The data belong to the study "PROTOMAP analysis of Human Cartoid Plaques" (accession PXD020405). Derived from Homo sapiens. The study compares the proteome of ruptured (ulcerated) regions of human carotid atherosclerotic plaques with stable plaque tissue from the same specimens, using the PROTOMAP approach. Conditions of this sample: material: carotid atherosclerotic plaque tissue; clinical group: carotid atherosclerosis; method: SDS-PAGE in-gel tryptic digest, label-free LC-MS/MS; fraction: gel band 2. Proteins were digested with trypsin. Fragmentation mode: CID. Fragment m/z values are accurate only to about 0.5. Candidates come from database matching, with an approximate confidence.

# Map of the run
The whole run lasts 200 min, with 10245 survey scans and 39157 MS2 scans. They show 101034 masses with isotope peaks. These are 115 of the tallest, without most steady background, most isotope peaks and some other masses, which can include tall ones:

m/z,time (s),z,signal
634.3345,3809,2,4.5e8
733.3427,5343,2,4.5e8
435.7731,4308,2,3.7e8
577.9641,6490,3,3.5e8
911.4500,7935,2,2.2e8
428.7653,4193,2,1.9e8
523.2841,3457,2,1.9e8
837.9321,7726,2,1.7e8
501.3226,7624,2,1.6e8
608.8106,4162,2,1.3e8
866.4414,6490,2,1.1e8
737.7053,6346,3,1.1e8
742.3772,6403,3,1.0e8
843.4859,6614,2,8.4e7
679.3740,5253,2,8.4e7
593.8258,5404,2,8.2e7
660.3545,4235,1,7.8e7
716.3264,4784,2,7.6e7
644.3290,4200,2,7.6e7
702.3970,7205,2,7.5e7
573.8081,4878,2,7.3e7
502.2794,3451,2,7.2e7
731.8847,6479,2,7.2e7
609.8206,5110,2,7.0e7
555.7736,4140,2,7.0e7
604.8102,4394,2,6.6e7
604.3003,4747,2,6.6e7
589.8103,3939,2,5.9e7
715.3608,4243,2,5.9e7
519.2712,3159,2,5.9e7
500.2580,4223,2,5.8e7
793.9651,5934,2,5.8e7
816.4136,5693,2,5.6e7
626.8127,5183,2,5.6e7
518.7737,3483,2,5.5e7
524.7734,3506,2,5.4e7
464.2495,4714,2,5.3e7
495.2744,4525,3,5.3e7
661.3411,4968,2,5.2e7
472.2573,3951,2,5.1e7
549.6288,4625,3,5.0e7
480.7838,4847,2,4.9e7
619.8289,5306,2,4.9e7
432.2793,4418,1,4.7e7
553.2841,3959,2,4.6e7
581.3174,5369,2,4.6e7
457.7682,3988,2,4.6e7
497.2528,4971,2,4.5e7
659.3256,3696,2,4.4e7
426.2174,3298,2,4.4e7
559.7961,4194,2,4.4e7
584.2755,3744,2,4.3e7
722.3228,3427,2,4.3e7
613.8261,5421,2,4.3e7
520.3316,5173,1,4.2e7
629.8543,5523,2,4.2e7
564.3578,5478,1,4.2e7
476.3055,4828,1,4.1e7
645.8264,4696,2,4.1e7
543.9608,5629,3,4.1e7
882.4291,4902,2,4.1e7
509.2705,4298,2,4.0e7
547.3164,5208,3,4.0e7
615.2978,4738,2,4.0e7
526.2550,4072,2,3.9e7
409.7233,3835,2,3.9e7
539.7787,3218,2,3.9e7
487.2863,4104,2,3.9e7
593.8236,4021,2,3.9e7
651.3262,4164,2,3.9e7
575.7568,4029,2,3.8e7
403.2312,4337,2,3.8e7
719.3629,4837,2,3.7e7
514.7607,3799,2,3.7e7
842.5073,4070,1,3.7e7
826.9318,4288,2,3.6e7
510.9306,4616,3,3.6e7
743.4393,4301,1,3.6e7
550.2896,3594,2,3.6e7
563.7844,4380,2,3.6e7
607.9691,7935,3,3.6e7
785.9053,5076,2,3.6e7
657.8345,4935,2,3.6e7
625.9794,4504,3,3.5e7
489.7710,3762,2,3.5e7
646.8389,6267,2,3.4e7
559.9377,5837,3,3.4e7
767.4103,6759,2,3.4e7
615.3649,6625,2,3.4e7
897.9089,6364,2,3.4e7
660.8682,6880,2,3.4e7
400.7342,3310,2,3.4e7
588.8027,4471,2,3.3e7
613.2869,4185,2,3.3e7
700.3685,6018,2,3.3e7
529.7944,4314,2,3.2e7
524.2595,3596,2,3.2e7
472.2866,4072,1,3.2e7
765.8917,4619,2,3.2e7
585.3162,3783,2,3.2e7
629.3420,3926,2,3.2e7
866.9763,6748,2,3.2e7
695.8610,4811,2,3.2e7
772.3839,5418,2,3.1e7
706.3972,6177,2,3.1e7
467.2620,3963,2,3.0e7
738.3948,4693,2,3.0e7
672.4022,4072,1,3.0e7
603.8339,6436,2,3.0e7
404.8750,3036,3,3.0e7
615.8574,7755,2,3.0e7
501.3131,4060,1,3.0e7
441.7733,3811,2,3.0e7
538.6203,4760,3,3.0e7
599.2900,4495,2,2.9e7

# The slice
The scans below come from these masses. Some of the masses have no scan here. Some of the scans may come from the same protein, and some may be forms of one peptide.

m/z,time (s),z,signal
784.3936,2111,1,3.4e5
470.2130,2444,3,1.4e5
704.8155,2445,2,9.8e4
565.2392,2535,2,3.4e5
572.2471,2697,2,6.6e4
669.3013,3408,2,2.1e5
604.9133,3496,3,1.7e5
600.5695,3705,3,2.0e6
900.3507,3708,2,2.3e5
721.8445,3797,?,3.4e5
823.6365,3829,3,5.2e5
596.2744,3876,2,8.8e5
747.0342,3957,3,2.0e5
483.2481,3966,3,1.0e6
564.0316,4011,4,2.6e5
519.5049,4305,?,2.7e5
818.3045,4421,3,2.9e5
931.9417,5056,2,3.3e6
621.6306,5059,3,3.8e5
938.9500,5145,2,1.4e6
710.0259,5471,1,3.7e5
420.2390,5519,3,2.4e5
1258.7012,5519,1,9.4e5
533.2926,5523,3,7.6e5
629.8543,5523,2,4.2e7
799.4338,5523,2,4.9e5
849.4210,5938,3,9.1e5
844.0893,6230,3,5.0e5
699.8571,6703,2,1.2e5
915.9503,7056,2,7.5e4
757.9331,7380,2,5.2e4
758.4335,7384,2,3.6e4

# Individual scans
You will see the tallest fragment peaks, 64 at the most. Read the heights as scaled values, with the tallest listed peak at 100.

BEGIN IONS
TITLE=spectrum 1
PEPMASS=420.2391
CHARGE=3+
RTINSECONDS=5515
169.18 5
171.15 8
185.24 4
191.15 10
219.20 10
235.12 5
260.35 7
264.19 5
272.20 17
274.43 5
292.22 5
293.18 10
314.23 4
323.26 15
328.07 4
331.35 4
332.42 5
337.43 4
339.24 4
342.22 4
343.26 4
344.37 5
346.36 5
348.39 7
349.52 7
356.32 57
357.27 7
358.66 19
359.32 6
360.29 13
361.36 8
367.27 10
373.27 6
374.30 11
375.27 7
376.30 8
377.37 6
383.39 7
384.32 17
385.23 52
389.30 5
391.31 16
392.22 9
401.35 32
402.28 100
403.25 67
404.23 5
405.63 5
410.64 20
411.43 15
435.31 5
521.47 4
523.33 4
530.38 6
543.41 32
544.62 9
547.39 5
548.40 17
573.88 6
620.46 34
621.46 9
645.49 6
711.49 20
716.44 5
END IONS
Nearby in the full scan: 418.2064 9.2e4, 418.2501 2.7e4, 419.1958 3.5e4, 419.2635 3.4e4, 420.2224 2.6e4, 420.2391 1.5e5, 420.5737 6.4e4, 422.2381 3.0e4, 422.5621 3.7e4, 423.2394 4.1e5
Proposed peptide: VATYLPAPEGLK (99%)
Protein: Tenascin (TNC, P24821)
Peak labels:
- y2, 260.35
- y5, 543.41
- y7, 711.49
- y7 2+, 356.32
- b2, 171.15
- b3, 272.20
- b4, 435.31
- b5, 548.40
- b6, 645.49
- b6 2+, 323.26
- b7, 716.44
- b7 2+, 358.66
- b5-H2O, 530.38

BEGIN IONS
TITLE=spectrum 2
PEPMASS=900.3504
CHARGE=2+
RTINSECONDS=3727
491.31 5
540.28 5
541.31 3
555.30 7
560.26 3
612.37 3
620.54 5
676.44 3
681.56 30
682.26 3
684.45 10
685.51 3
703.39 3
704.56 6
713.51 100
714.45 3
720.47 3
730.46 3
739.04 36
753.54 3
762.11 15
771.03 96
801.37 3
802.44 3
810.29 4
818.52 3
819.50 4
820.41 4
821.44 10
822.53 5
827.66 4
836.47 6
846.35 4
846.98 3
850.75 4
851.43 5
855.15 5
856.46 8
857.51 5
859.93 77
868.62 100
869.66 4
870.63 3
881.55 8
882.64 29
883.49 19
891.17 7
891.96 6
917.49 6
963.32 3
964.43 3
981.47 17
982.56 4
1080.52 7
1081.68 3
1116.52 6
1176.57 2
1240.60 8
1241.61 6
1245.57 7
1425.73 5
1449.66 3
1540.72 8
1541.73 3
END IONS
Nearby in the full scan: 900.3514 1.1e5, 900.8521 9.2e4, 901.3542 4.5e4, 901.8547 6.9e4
Proposed peptide: C(cam)VN(deam)GQC(cam)VC(cam)HEGFM(ox)GK (95%)
Protein: Tenascin (TNC, P24821)
Peak labels:
- y5, 555.30
- y6, 684.45
- y7, 821.44
- y8, 981.47
- y8 2+, 491.31
- y9, 1080.52
- y10, 1240.60
- y12, 1425.73
- y12 2+, 713.51
- y13, 1540.72
- y13 2+, 771.03
- y14 2+, 820.41
- b5, 560.26
- b6, 720.47
- b7, 819.50
- b9, 1116.52
- b10, 1245.57
- b12, 1449.66
- y8-NH3, 964.43
- y13-H2O 2+, 762.11
- b6-NH3, 703.39
- b7-H2O, 801.37
- b7-NH3, 802.44
- y6 M+1, 685.51
- y7 M+1, 822.53
- y8 M+1, 982.56
- y9 M+1, 1081.68
- y10 M+1, 1241.61
- y13 M+1, 1541.73

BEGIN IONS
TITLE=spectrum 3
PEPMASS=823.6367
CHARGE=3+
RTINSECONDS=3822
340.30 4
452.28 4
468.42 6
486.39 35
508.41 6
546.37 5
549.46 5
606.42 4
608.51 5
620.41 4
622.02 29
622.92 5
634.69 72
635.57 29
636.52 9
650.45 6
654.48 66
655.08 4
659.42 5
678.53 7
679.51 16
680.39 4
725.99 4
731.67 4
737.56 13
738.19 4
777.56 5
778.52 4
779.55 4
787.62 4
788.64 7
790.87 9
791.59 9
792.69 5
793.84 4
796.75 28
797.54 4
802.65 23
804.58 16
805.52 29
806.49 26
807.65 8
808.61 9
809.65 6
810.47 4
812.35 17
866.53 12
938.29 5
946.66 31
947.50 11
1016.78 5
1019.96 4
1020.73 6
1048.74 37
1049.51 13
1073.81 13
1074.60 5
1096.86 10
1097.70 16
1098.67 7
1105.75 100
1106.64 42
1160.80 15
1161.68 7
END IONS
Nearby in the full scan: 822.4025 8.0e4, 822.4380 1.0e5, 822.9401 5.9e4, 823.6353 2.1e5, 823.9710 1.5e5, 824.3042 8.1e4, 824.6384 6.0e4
Proposed peptide: C(cam)VNGM(ox)C(cam)VC(cam)DDGYTGE(me)DC(cam)RDR (10%); else C(cam)VNGM(ox)C(cam)VC(cam)DDGYTGEDC(cam)R(me)DR (10%); else C(cam)VNGM(ox)C(cam)VC(cam)DDGYTGED(me)C(cam)RDR (5%); else C(cam)VNGM(ox)C(cam)VC(cam)DDGYTGEDC(cam)RD(me)R (5%)
Protein: Tenascin (TNC, P24821), if the peptide is right
Peak labels (first sequence):
- y4, 606.42
- y10 2+, 622.02
- y11 2+, 679.51
- y14 2+, 866.53
- y15 2+, 946.66
- y16 2+, 1019.96
- y17 2+, 1048.74
- y18 2+, 1105.75
- b6, 738.19

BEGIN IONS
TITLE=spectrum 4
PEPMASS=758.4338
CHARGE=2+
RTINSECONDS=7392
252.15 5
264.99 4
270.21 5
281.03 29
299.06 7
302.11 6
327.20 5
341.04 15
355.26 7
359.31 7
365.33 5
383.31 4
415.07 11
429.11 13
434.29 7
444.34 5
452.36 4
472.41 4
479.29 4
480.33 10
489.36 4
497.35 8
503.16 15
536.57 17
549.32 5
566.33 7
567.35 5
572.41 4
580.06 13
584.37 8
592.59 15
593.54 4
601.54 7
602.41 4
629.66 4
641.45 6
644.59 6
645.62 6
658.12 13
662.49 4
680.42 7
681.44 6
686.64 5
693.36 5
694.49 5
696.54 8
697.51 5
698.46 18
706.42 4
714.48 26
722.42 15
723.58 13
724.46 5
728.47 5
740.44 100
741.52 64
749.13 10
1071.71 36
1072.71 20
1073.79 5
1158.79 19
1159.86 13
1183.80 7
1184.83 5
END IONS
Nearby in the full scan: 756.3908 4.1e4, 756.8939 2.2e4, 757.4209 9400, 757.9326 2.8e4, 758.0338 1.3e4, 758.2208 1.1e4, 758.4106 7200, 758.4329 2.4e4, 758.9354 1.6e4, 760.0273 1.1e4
Proposed peptide: unassigned

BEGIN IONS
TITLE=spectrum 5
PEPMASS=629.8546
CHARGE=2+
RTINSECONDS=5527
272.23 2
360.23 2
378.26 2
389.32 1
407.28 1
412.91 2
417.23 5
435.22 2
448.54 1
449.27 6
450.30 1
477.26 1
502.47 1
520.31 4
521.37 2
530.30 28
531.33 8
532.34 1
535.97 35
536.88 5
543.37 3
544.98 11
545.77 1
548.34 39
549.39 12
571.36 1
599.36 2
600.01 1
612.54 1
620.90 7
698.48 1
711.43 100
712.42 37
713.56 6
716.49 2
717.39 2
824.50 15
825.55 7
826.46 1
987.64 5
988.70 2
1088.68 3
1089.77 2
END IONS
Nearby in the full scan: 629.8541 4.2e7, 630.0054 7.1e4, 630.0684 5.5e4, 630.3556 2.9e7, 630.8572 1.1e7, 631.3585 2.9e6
Same neutral mass as scan 1, at another charge and at about the same time. Recurring here: that scan's b3, b5, b7, y5 and y7.
Proposed peptide: VATYLPAPEGLK (90%)
Protein: Tenascin (TNC, P24821)
Peak labels:
- y5, 543.37
- y7, 711.43
- y8, 824.50
- y9, 987.64
- y10, 1088.68
- y10 2+, 544.98
- b3, 272.23
- b5, 548.34
- b7, 716.49
- y10-H2O 2+, 535.97
- b4-H2O, 417.23
- b5-H2O, 530.30
- b7-H2O, 698.48
- a5, 520.31
- parent-H2O 2+, 620.90
- b5 M+1, 549.39
- y7 M+1, 712.42
- y8 M+1, 825.55
- y9 M+1, 988.70
- y10 M+1, 1089.77

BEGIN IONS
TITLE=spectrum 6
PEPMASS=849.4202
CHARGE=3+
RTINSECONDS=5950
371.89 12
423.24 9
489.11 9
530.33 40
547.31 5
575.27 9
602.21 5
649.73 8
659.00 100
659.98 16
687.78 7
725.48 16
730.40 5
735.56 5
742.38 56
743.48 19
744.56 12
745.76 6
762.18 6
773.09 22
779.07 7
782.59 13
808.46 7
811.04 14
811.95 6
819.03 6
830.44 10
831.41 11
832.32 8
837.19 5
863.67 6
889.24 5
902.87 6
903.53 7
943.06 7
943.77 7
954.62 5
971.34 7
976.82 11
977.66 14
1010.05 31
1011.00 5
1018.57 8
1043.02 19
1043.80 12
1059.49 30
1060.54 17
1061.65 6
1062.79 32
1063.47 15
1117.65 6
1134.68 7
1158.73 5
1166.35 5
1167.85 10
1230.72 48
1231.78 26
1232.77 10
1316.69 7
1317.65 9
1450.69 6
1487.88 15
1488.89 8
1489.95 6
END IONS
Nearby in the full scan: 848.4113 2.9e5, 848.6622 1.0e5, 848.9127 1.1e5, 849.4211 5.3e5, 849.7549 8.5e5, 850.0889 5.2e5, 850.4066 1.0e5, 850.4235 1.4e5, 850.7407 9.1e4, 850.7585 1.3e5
Proposed peptide: IVPLP(ox)GPP(ox)GAEGLP(ox)GSP(ox)GFP(ox)GPQGDR (35%)
Protein: Collagen alpha-1(IV) chain (COL4A1, P02462), if the peptide is right
Peak labels:
- y7, 742.38
- y7 2+, 371.89
- y10, 1059.49
- y10 2+, 530.33
- y12 2+, 602.21
- y13, 1316.69
- y13 2+, 659.00
- y16 2+, 808.46
- y20 2+, 977.66
- y22 2+, 1062.79
- y24 2+, 1167.85
- b4, 423.24
- b12, 1117.65
- b13, 1230.72
- b16, 1487.88
- y24-H2O 2+, 1158.73
- y7 M+1, 743.48
- b13 M+1, 1231.78
- b16 M+1, 1488.89

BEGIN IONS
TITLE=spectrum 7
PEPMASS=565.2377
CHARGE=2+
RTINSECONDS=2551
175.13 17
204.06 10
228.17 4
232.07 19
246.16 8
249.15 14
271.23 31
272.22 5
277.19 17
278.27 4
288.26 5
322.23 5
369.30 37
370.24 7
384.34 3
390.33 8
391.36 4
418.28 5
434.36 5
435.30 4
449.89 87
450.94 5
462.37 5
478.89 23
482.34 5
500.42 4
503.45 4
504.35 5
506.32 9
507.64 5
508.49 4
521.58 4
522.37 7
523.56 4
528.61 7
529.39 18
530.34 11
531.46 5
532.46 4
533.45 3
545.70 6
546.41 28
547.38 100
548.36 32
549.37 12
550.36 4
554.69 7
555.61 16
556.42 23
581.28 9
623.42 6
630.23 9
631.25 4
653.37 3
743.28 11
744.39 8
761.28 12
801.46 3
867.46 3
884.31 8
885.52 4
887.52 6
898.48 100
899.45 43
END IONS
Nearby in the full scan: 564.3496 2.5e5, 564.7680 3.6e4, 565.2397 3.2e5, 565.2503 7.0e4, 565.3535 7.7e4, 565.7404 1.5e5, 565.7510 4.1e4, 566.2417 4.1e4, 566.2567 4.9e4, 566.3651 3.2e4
Proposed peptide: C(cam)APGYYGDAR (99%)
Protein: Laminin subunit alpha-4 (LAMA4, Q16363)
Peak labels:
- y1, 175.13
- y2, 246.16
- y4, 418.28
- y5, 581.28
- y7, 801.46
- y8, 898.48
- y8 2+, 449.89
- b2, 232.07
- b8, 884.31
- y2-H2O, 228.17
- a2, 204.06
- parent-H2O 2+, 556.42
- y8 M+1, 899.45

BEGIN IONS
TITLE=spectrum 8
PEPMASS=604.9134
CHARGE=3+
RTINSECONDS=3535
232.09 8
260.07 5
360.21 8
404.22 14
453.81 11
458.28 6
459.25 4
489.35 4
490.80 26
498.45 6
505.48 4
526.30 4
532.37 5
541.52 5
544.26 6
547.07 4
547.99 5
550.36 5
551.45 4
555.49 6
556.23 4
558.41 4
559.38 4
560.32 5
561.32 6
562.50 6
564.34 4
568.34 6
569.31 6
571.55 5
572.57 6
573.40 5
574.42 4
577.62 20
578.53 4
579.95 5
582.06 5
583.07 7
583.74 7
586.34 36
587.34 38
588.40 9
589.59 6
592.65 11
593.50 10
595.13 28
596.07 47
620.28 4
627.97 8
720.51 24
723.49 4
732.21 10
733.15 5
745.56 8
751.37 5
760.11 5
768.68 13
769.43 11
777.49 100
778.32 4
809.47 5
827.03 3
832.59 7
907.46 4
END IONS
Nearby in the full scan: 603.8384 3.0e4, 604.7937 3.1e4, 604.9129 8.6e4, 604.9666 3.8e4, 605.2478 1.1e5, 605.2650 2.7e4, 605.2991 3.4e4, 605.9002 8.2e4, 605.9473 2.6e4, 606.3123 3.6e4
Against scan 2, this peptide measures about 13.03 Da heavier. Moved by the same mass, divided by the ion's charge: scan 2's y12 2+ to 720.51, y13 2+ to 777.49, y14 2+ to 827.03.
Proposed peptide: C(cam)VNGQC(pam)VC(cam)HEGFM(ox)GK (85%)
Protein: Tenascin (TNC, P24821)
Peak labels:
- y12 2+, 720.51
- y13 2+, 777.49
- y14 2+, 827.03
- b2, 260.07
- b5, 559.38
- b12 2+, 732.21
- a2, 232.09

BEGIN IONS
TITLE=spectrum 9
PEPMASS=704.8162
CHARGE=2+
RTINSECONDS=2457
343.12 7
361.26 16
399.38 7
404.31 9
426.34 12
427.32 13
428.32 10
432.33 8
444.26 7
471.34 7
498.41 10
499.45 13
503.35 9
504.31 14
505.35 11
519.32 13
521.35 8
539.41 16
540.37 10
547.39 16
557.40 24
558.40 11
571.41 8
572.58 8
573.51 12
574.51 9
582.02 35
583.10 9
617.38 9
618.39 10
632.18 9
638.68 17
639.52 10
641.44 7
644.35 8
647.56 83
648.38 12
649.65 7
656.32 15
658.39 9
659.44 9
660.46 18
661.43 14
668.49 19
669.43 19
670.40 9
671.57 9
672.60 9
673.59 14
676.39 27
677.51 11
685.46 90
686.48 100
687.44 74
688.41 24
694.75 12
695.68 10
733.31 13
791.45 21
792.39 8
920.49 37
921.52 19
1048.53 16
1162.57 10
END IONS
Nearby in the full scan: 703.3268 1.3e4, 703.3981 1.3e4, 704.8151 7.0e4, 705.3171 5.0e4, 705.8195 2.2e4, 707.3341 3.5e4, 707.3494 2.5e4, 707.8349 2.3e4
Proposed peptide: N(deam)MNKEDEGEITK (95%)
Protein: Tenascin (TNC, P24821)
Peak labels:
- y5, 547.39
- y6, 676.39
- y7, 791.45
- y8, 920.49
- y9, 1048.53
- y10, 1162.57
- y10 2+, 582.02
- y11 2+, 647.56
- b5, 618.39
- b6, 733.31
- y6-H2O, 658.39
- b3-H2O, 343.12
- b4-H2O, 471.34
- b3 or y3, 361.26
- y6 M+1, 677.51
- y7 M+1, 792.39
- y8 M+1, 921.52

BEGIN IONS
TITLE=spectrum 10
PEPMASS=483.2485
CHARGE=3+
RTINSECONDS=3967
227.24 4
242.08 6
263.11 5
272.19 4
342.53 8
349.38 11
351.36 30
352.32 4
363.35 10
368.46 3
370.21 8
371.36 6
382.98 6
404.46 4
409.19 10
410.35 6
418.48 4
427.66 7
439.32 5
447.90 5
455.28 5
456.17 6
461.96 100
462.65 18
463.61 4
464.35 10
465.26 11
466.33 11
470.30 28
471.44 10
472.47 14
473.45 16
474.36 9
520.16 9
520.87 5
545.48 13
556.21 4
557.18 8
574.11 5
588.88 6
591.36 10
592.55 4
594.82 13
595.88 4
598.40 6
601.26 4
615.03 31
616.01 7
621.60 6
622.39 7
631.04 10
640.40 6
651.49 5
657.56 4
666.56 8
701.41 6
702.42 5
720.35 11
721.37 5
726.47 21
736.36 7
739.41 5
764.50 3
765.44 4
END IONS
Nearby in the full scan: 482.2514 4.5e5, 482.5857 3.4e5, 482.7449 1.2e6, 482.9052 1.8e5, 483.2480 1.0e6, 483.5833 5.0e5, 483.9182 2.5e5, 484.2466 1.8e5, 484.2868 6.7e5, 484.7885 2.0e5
Proposed peptide: RN(deam)HM(ox)QYEIVIK (80%)
Protein: Inter-alpha-trypsin inhibitor heavy chain H1 (ITIH1, P19827), if the peptide is right
Peak labels:
- y4, 472.47
- y6, 764.50
- y8 2+, 520.16
- b2, 272.19
- b3, 409.19
- b4, 556.21
- b8 2+, 545.48
- b9 2+, 594.82

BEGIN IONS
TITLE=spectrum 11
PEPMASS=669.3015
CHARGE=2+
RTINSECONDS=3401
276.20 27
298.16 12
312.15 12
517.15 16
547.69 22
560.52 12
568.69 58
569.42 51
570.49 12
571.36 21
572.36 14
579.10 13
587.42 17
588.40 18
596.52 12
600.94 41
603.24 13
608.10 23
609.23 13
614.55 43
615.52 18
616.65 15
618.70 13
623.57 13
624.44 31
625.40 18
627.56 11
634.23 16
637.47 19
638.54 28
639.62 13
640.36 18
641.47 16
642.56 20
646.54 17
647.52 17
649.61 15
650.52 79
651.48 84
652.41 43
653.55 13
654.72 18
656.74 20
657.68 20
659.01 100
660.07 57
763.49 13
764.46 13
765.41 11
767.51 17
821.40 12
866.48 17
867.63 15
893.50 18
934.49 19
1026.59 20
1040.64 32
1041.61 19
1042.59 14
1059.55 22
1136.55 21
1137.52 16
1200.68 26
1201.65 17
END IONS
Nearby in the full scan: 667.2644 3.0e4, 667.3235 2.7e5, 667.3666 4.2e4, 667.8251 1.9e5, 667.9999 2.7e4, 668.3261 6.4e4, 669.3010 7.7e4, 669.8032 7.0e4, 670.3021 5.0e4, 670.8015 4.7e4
Proposed peptide: HC(cam)C(pam)VSYLQEK (90%)
Protein: Fibulin-2 (FBLN2, P98095)
Peak labels:
- y2, 276.20
- y6, 767.51
- y7, 866.48
- y8, 1040.64
- y9, 1200.68
- y9 2+, 600.94
- b2, 298.16
- b4, 571.36
- b6, 821.40
- b7, 934.49
- b5-H2O, 640.36
- y8 M+1, 1041.61
- y9 M+1, 1201.65

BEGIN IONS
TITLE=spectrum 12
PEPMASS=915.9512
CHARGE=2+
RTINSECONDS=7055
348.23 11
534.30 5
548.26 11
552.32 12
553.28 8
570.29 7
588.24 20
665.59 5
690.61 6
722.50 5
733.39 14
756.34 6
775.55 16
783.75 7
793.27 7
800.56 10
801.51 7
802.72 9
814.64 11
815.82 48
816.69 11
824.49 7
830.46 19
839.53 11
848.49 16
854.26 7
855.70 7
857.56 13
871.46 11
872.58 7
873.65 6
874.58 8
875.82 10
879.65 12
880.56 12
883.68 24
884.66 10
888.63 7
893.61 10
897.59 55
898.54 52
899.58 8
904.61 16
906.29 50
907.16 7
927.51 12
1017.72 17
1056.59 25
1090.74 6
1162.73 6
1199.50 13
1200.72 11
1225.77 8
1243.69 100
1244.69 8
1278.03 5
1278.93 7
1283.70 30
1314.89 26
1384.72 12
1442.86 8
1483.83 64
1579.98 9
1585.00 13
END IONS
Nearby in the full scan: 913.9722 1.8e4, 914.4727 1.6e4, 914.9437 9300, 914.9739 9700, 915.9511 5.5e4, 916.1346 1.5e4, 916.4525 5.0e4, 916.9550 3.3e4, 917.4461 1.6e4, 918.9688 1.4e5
Proposed peptide: ASTEQAPELENLTVTEV (99%)
Protein: Tenascin (TNC, P24821)
Peak labels:
- y3, 348.23
- y5, 548.26
- y7, 775.55
- y8, 904.61
- y9, 1017.72
- y11, 1243.69
- y12, 1314.89
- y13, 1442.86
- b6, 588.24
- b9, 927.51
- b10, 1056.59
- b12, 1283.70
- b13, 1384.72
- b14, 1483.83
- b15, 1585.00
- y11-H2O, 1225.77
- b6-H2O, 570.29
- y11 M+1, 1244.69

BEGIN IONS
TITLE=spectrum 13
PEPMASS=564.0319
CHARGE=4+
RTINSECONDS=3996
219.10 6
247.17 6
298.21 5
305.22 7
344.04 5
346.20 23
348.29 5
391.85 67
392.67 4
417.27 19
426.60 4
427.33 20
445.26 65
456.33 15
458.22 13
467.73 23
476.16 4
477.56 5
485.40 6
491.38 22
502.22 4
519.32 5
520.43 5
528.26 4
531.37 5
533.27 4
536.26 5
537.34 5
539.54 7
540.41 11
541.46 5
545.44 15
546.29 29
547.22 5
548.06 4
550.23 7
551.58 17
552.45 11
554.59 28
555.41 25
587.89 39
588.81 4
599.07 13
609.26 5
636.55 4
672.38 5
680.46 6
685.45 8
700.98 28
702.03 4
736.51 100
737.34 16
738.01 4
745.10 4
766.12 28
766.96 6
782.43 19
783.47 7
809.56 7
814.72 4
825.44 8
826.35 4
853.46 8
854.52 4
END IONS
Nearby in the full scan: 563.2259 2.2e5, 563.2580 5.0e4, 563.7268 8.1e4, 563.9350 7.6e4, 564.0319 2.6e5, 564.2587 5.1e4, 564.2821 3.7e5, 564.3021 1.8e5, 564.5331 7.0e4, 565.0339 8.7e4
Proposed peptide: not identified

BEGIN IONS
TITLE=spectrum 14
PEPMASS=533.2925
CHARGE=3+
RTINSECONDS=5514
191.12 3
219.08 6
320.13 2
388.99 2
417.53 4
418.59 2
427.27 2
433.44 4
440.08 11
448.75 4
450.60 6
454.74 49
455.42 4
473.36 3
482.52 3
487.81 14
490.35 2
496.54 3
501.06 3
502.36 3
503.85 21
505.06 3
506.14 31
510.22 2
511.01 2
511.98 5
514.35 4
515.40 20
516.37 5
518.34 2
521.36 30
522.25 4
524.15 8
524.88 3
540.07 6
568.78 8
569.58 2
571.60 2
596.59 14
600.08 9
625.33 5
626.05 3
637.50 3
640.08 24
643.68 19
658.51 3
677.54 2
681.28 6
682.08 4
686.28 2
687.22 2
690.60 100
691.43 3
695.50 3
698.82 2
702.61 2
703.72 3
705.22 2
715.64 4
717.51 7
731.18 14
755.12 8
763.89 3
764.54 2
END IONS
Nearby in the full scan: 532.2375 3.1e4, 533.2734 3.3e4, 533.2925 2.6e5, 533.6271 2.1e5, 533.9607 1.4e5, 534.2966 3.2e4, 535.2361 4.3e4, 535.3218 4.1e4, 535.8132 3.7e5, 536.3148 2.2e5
Proposed peptide: AFTSLSLYM(ox)KPPVK (99%)
Protein: Laminin subunit alpha-4 (LAMA4, Q16363)
Peak labels:
- y10 2+, 596.59
- y11 2+, 640.08
- y12 2+, 690.60
- b2, 219.08
- b3, 320.13
- y12-H2O 3+, 454.74
- y13-H2O 2+, 755.12
- a2, 191.12
- y4 or y7 2+, 440.08

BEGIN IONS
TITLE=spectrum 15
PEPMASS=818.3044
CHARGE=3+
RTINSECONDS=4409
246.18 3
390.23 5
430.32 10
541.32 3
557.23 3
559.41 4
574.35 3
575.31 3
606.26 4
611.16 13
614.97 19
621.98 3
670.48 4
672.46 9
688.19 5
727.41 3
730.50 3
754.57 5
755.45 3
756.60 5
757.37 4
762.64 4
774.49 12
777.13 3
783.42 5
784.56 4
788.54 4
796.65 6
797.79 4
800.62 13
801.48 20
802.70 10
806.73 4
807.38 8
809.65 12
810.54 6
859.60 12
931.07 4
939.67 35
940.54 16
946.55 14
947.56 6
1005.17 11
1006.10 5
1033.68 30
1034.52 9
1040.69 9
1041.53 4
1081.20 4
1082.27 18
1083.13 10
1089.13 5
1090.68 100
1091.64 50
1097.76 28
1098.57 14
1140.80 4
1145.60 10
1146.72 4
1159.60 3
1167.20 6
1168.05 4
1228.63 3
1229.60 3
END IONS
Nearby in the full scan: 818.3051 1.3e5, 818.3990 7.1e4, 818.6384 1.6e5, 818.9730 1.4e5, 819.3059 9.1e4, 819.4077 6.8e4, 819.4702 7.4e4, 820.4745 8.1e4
Proposed peptide: C(pam)VNGMC(cam)VC(cam)DDGYTGEDC(cam)RDR (75%)
Protein: Tenascin (TNC, P24821), if the peptide is right
Peak labels:
- y4, 606.26
- y10, 1228.63
- y10 2+, 614.97
- y11 2+, 672.46
- y13 2+, 809.65
- y14 2+, 859.60
- y15 2+, 939.67
- y16 2+, 1005.17
- y17 2+, 1033.68
- y18 2+, 1090.68
- a2, 246.18
- y10 M+1, 1229.60

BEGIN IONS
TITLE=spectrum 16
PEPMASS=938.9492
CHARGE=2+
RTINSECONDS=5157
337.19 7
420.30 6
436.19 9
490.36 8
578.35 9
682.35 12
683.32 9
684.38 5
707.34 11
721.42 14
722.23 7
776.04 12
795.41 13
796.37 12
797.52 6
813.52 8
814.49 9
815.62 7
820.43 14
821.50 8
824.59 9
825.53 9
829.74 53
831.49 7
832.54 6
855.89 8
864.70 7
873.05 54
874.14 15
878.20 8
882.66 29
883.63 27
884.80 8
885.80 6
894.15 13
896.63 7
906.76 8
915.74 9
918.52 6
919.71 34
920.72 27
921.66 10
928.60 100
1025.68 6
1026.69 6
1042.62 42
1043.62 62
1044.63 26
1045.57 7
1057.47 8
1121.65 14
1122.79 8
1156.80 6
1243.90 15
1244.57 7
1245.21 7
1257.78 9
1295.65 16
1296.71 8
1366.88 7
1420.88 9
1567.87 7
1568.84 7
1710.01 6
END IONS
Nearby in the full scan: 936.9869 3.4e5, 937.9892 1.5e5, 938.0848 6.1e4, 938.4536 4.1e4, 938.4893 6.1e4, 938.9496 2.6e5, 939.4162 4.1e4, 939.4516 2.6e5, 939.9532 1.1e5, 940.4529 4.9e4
Proposed peptide: no peptide assigned

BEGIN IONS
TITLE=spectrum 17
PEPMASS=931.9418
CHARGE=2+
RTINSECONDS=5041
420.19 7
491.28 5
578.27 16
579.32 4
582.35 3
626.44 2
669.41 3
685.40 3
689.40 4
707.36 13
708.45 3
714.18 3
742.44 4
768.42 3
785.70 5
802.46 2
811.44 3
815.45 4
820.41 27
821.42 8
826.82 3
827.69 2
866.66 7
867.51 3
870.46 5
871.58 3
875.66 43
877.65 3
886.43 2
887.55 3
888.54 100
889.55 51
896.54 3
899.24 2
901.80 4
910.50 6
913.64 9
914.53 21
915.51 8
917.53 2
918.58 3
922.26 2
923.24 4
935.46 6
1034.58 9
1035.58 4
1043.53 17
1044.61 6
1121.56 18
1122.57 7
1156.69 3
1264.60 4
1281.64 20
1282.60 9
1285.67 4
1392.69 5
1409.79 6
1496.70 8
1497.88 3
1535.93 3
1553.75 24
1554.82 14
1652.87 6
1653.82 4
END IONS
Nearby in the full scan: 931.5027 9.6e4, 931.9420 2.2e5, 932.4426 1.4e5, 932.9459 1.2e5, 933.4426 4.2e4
Proposed peptide: LPVGSQC(cam)SVDLESASGEK (99%)
Protein: Tenascin (TNC, P24821)
Peak labels:
- y4, 420.19
- y5, 491.28
- y6, 578.27
- y7, 707.36
- y8, 820.41
- y9, 935.46
- y10, 1034.58
- y11, 1121.56
- y12, 1281.64
- y13, 1409.79
- y14, 1496.70
- y15, 1553.75
- y16, 1652.87
- y17 2+, 875.66
- b6, 582.35
- b7, 742.44
- b10, 1043.53
- b11, 1156.69
- b12, 1285.67
- y7-H2O, 689.40
- y8-H2O, 802.46
- y9-H2O, 917.53
- y12-NH3, 1264.60
- y13-NH3, 1392.69
- b8-H2O, 811.44
- b9-H2O, 910.50
- y6 M+1, 579.32
- y7 M+1, 708.45
- y8 M+1, 821.42
- y10 M+1, 1035.58
- b10 M+1, 1044.61
- y11 M+1, 1122.57
- y12 M+1, 1282.60
- y14 M+1, 1497.88
- y15 M+1, 1554.82
- y16 M+1, 1653.82

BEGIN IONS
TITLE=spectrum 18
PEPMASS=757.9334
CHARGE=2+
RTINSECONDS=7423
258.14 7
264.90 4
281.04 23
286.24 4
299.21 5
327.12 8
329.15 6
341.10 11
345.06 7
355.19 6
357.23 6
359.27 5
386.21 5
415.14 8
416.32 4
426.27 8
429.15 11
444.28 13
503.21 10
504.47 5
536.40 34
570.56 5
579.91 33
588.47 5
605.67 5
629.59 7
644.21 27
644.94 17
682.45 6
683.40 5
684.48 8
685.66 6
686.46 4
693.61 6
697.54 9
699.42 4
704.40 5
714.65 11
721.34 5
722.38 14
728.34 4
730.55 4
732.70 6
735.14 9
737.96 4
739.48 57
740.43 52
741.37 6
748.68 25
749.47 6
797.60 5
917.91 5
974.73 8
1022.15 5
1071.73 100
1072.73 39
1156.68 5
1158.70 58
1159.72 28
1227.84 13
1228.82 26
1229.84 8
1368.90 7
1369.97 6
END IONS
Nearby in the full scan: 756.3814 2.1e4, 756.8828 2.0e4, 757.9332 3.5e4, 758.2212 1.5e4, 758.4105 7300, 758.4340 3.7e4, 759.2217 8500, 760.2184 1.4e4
Proposed peptide: GSLVSPGGLQM(ox)LLVK (98%)
Protein: Protein mono-ADP-ribosyltransferase PARP14 (PARP14, Q460N5)
Peak labels:
- y3, 359.27
- y9, 974.73
- y10, 1071.73
- y10 2+, 536.40
- y11, 1158.70
- y11 2+, 579.91
- y12 2+, 629.59
- b3, 258.14
- b4, 357.23
- b5, 444.28
- b12, 1156.68
- b14, 1368.90
- y3-H2O, 341.10
- y6-NH3, 730.55
- b5-H2O, 426.27
- a4, 329.15
- y10 M+1, 1072.73
- y11 M+1, 1159.72
- b14 M+1, 1369.97

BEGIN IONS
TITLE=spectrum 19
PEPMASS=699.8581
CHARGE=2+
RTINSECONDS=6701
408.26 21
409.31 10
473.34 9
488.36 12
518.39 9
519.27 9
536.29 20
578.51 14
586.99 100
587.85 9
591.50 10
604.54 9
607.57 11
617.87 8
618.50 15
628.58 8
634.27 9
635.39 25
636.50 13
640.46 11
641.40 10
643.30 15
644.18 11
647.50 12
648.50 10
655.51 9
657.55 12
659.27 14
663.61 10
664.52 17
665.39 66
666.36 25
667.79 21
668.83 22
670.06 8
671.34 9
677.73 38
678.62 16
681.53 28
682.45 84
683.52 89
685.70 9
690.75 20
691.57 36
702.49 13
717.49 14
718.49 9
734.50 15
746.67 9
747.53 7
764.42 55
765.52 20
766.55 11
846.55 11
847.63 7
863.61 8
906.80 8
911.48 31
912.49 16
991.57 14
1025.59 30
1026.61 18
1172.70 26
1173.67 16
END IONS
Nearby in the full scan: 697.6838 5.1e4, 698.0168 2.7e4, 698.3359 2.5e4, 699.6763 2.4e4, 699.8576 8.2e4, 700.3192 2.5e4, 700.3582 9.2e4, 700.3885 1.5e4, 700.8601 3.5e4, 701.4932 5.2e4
Proposed peptide: LLFNFVEQNM(ox)K (99%)
Protein: Protein mono-ADP-ribosyltransferase PARP14 (PARP14, Q460N5)
Peak labels:
- y3, 408.26
- y4, 536.29
- y5, 665.39
- y6, 764.42
- y7, 911.48
- y8, 1025.59
- y9, 1172.70
- y9 2+, 586.99
- b4, 488.36
- b5, 635.39
- b6, 734.50
- b7, 863.61
- b8, 991.57
- b6-NH3, 717.49
- b5 M+1, 636.50
- y5 M+1, 666.36
- y6 M+1, 765.52
- y7 M+1, 912.49
- y8 M+1, 1026.61
- y9 M+1, 1173.67

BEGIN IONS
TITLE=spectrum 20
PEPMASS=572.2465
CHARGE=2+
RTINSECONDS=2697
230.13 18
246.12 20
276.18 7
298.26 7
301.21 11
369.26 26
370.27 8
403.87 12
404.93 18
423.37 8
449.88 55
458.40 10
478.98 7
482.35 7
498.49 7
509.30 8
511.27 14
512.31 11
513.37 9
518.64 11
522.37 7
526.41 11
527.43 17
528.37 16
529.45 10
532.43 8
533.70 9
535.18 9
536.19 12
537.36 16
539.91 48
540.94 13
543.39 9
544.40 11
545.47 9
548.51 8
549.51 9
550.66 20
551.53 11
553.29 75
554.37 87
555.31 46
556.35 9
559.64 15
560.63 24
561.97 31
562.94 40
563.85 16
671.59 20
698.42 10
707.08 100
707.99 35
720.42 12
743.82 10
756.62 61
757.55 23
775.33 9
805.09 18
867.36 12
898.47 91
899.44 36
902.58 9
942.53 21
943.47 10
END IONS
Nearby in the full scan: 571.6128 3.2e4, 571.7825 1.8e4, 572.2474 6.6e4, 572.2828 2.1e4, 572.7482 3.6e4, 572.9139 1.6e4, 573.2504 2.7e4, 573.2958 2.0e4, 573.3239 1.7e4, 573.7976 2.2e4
Proposed peptide: not identified

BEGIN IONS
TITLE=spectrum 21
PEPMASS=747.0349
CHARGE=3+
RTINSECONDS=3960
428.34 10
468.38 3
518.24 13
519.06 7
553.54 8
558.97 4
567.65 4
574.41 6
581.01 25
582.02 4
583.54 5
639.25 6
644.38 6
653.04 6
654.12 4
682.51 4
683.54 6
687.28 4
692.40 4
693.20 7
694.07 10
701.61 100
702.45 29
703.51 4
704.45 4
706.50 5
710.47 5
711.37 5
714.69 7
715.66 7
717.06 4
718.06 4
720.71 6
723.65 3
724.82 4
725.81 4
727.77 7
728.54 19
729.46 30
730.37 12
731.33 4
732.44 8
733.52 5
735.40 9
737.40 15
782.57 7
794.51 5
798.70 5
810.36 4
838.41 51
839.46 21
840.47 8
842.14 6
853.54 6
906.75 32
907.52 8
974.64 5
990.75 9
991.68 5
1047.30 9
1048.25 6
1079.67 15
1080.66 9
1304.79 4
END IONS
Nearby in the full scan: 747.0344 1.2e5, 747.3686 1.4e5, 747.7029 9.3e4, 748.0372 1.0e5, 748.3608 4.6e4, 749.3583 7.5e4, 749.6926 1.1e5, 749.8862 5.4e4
Proposed peptide: TC(cam)RPEGHPPQPEAPQEPALK (99%)
Protein: Fibulin-2 (FBLN2, P98095)
Peak labels:
- y4, 428.34
- y7, 782.57
- y8, 853.54
- y10, 1079.67
- y12, 1304.79
- y12 2+, 653.04
- y13 2+, 701.61
- y15 2+, 798.70
- b5, 644.38
- b7, 838.41
- b10 2+, 581.01
- b12 2+, 694.07
- b13 2+, 729.46
- b15 2+, 842.14
- b16 2+, 906.75
- b18 2+, 990.75
- b19 2+, 1047.30
- b7 M+1, 839.46
- y10 M+1, 1080.66

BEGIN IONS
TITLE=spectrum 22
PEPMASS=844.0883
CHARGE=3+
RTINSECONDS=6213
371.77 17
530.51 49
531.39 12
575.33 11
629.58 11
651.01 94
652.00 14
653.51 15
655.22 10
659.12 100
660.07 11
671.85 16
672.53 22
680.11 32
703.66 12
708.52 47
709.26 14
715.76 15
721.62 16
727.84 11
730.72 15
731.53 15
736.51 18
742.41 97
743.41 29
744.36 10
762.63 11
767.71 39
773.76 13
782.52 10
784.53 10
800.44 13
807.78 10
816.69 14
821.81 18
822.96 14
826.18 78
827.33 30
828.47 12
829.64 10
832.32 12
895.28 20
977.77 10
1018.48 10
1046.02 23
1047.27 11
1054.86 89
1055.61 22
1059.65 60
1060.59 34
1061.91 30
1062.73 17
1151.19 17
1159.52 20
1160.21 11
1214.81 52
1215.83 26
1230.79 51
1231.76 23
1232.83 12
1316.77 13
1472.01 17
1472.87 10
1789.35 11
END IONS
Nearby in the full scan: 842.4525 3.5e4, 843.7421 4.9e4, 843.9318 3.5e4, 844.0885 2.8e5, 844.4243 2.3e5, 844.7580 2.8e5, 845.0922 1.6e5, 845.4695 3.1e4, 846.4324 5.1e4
Proposed peptide: IVPLP(ox)GPP(ox)GAEGLPGSP(ox)GFP(ox)GPQGDR (25%); else IVPLP(ox)GPPGAEGLP(ox)GSP(ox)GFP(ox)GPQGDR (5%)
Protein: Collagen alpha-1(IV) chain (COL4A1, P02462), if the peptide is right
Peak labels (first sequence):
- y6, 629.58
- y7, 742.41
- y7 2+, 371.77
- y10, 1059.65
- y10 2+, 530.51
- y13 2+, 651.01
- y16 2+, 800.44
- y22 2+, 1054.86
- y24 2+, 1159.52
- b13, 1230.79
- b16, 1472.01
- b18 2+, 821.81
- b19 2+, 895.28
- b6-H2O, 575.33
- b7-H2O, 672.53
- y7 M+1, 743.41
- b13 M+1, 1231.76
- b16 M+1, 1472.87

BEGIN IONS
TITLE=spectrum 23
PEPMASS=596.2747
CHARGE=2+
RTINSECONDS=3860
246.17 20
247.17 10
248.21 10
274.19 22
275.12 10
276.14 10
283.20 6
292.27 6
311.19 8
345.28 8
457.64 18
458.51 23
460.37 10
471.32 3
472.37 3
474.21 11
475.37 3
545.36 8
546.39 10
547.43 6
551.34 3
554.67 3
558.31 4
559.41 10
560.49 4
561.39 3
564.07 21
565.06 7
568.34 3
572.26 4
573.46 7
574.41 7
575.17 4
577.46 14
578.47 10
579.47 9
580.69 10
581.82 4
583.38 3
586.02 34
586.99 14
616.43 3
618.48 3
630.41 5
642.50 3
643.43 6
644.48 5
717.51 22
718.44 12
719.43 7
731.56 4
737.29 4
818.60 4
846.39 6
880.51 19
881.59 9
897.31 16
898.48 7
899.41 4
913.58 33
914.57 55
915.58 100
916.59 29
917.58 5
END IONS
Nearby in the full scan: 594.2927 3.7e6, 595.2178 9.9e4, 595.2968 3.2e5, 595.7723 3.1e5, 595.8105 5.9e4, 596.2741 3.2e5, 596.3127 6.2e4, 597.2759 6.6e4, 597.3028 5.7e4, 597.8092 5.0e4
Proposed peptide: C(cam)DC(cam)HGVKGQK via the M+3 peak (75%)
Protein: Collagen alpha-1(IV) chain (COL4A1, P02462), if the peptide is right
Peak labels:
- y4, 460.37
- y5, 559.41
- y6, 616.43
- y8, 913.58
- b2, 276.14
- b8, 914.57
- b8-NH3, 897.31
- parent-H2O 2+, 586.02
- y5 M+1, 560.49
- b8-NH3 M+1, 898.48

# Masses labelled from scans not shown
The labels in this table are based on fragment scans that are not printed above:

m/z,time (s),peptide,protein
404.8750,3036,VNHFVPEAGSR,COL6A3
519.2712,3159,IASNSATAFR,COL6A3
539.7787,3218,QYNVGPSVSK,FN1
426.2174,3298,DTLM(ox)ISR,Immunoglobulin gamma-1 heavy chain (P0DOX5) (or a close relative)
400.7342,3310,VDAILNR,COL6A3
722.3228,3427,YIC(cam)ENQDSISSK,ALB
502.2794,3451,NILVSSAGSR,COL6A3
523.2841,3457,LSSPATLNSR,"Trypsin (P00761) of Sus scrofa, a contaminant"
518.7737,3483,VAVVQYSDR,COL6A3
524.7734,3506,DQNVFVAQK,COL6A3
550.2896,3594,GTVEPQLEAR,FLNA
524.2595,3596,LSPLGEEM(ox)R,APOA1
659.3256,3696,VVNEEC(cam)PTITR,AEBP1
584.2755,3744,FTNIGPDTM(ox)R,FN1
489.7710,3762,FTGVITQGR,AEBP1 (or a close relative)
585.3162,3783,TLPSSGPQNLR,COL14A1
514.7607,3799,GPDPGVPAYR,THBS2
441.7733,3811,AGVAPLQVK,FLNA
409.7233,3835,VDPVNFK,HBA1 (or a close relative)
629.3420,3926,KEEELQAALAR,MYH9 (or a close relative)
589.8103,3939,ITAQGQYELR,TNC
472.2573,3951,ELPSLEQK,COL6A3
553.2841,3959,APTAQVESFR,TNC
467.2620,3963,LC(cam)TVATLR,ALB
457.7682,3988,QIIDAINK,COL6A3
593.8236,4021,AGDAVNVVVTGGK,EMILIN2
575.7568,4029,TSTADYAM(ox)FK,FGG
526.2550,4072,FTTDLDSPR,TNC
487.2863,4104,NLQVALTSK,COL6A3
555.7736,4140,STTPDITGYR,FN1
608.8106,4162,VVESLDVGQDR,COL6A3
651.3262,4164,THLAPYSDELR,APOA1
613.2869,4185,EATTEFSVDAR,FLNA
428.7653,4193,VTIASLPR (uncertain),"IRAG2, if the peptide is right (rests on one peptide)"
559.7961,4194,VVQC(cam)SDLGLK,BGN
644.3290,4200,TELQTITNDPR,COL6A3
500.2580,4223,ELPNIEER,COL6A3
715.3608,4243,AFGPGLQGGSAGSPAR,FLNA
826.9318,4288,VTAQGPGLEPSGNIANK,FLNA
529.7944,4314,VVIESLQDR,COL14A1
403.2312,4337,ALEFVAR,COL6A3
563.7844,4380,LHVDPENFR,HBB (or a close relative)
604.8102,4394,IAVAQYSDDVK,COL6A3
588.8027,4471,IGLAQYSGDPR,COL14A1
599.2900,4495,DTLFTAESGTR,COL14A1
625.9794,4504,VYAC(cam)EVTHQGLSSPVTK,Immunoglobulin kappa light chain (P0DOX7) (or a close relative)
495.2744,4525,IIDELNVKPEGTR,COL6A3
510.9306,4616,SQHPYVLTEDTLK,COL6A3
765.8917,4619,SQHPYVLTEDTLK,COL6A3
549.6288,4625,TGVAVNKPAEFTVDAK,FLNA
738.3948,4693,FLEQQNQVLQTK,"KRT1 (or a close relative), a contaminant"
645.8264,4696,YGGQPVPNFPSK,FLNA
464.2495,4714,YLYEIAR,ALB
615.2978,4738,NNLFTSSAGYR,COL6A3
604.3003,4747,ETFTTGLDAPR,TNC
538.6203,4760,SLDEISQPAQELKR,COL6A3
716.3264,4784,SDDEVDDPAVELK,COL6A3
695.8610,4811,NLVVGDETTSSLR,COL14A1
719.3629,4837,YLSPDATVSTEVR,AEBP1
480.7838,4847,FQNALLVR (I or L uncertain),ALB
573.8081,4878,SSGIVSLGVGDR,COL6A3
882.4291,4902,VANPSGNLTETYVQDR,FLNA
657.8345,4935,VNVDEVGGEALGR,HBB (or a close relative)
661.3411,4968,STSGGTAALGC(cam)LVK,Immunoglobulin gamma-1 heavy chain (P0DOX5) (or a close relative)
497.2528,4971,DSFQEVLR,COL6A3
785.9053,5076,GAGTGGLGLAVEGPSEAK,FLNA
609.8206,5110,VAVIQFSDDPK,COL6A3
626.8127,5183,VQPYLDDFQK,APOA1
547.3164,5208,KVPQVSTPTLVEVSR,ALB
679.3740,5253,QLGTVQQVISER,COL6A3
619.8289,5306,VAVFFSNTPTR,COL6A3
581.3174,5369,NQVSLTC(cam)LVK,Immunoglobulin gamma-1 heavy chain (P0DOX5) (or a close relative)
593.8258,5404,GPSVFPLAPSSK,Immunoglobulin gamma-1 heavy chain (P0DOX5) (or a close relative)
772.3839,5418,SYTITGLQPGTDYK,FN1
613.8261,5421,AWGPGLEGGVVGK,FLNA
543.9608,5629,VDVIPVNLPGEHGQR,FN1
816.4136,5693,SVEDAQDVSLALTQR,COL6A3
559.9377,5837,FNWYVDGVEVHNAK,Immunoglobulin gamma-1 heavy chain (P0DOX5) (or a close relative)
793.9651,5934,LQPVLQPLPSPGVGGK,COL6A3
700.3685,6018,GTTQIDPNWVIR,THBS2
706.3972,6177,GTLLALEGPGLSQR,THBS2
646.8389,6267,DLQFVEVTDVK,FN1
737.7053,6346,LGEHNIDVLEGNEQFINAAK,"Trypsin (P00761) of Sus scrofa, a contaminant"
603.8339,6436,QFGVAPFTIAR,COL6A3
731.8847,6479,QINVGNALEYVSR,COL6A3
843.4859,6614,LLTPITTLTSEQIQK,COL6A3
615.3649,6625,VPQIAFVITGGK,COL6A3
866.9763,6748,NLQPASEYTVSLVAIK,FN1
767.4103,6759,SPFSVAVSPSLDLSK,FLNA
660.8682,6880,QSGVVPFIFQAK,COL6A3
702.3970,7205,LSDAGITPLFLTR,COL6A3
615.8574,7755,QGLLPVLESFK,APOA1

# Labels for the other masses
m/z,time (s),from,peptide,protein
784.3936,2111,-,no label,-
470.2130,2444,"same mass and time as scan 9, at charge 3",N(deam)MNKEDEGEITK,TNC
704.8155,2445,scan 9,N(deam)MNKEDEGEITK,TNC
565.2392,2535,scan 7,C(cam)APGYYGDAR,LAMA4
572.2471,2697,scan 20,no label,-
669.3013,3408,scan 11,HC(cam)C(pam)VSYLQEK,FBLN2
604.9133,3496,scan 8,C(cam)VNGQC(pam)VC(cam)HEGFM(ox)GK,TNC
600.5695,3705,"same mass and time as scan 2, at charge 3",C(cam)VN(deam)GQC(cam)VC(cam)HEGFM(ox)GK,TNC
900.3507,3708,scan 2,C(cam)VN(deam)GQC(cam)VC(cam)HEGFM(ox)GK,TNC
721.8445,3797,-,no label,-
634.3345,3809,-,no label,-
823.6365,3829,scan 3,C(cam)VNGM(ox)C(cam)VC(cam)DDGYTGE(me)DC(cam)RDR (only a guess),"TNC, if the peptide is right"
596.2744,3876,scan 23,C(cam)DC(cam)HGVKGQK via the M+3 peak (uncertain),"COL4A1, if the peptide is right"
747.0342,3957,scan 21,TC(cam)RPEGHPPQPEAPQEPALK,FBLN2
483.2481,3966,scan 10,RN(deam)HM(ox)QYEIVIK (uncertain),"ITIH1, if the peptide is right"
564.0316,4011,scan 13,no label,-
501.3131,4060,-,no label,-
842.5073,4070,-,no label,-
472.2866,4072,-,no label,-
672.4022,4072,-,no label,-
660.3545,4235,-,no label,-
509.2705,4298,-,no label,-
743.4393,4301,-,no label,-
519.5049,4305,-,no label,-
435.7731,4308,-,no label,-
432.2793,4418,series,"likely an ethoxylated polymer, one of a series 44.026 Da apart in neutral mass",-
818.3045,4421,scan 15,C(pam)VNGMC(cam)VC(cam)DDGYTGEDC(cam)RDR (uncertain),"TNC, if the peptide is right"
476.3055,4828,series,"likely an ethoxylated polymer, one of a series 44.026 Da apart in neutral mass",-
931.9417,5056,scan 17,LPVGSQC(cam)SVDLESASGEK,TNC
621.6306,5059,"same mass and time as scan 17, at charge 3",LPVGSQC(cam)SVDLESASGEK,TNC
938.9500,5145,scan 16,no label,-
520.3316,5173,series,"likely an ethoxylated polymer, one of a series 44.026 Da apart in neutral mass",-
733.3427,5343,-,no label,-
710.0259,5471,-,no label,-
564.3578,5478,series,"likely an ethoxylated polymer, one of a series 44.026 Da apart in neutral mass",-
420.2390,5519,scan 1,VATYLPAPEGLK,TNC
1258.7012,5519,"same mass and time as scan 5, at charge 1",VATYLPAPEGLK,TNC
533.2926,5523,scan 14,AFTSLSLYM(ox)KPPVK,LAMA4
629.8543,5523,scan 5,VATYLPAPEGLK,TNC
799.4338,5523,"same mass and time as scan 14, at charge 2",AFTSLSLYM(ox)KPPVK,LAMA4
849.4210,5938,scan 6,IVPLP(ox)GPP(ox)GAEGLP(ox)GSP(ox)GFP(ox)GPQGDR (only a guess),"COL4A1, if the peptide is right"
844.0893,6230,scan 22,IVPLP(ox)GPP(ox)GAEGLPGSP(ox)GFP(ox)GPQGDR (only a guess),"COL4A1, if the peptide is right"
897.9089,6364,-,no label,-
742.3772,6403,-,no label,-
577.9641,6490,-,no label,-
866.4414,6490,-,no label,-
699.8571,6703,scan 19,LLFNFVEQNM(ox)K,PARP14
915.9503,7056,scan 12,ASTEQAPELENLTVTEV,TNC
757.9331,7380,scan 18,GSLVSPGGLQM(ox)LLVK,PARP14
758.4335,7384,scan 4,no label,-
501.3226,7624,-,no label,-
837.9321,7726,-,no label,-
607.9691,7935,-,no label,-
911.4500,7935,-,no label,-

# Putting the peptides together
- Scans 1, 2, 5, 8, 9, 12 and 17: 5 peptides of Tenascin (TNC, P24821). These scans cover residues 58-75, 542-556, 708-719, 748-759 and 1069-1085 of its 2201 residues. Scans 3 and 15 may belong here too.
- Scans 7 and 14: 2 peptides of Laminin subunit alpha-4 (LAMA4, Q16363). These scans cover residues 224-233 and 857-870 of its 1823 residues.
- Scans 11 and 21: 2 peptides of Fibulin-2 (FBLN2, P98095). These scans cover residues 478-487 and 643-662 of its 1184 residues.
- Scans 18 and 19: 2 peptides of Protein mono-ADP-ribosyltransferase PARP14 (PARP14, Q460N5). These scans cover residues 660-670 and 1006-1020 of its 1801 residues.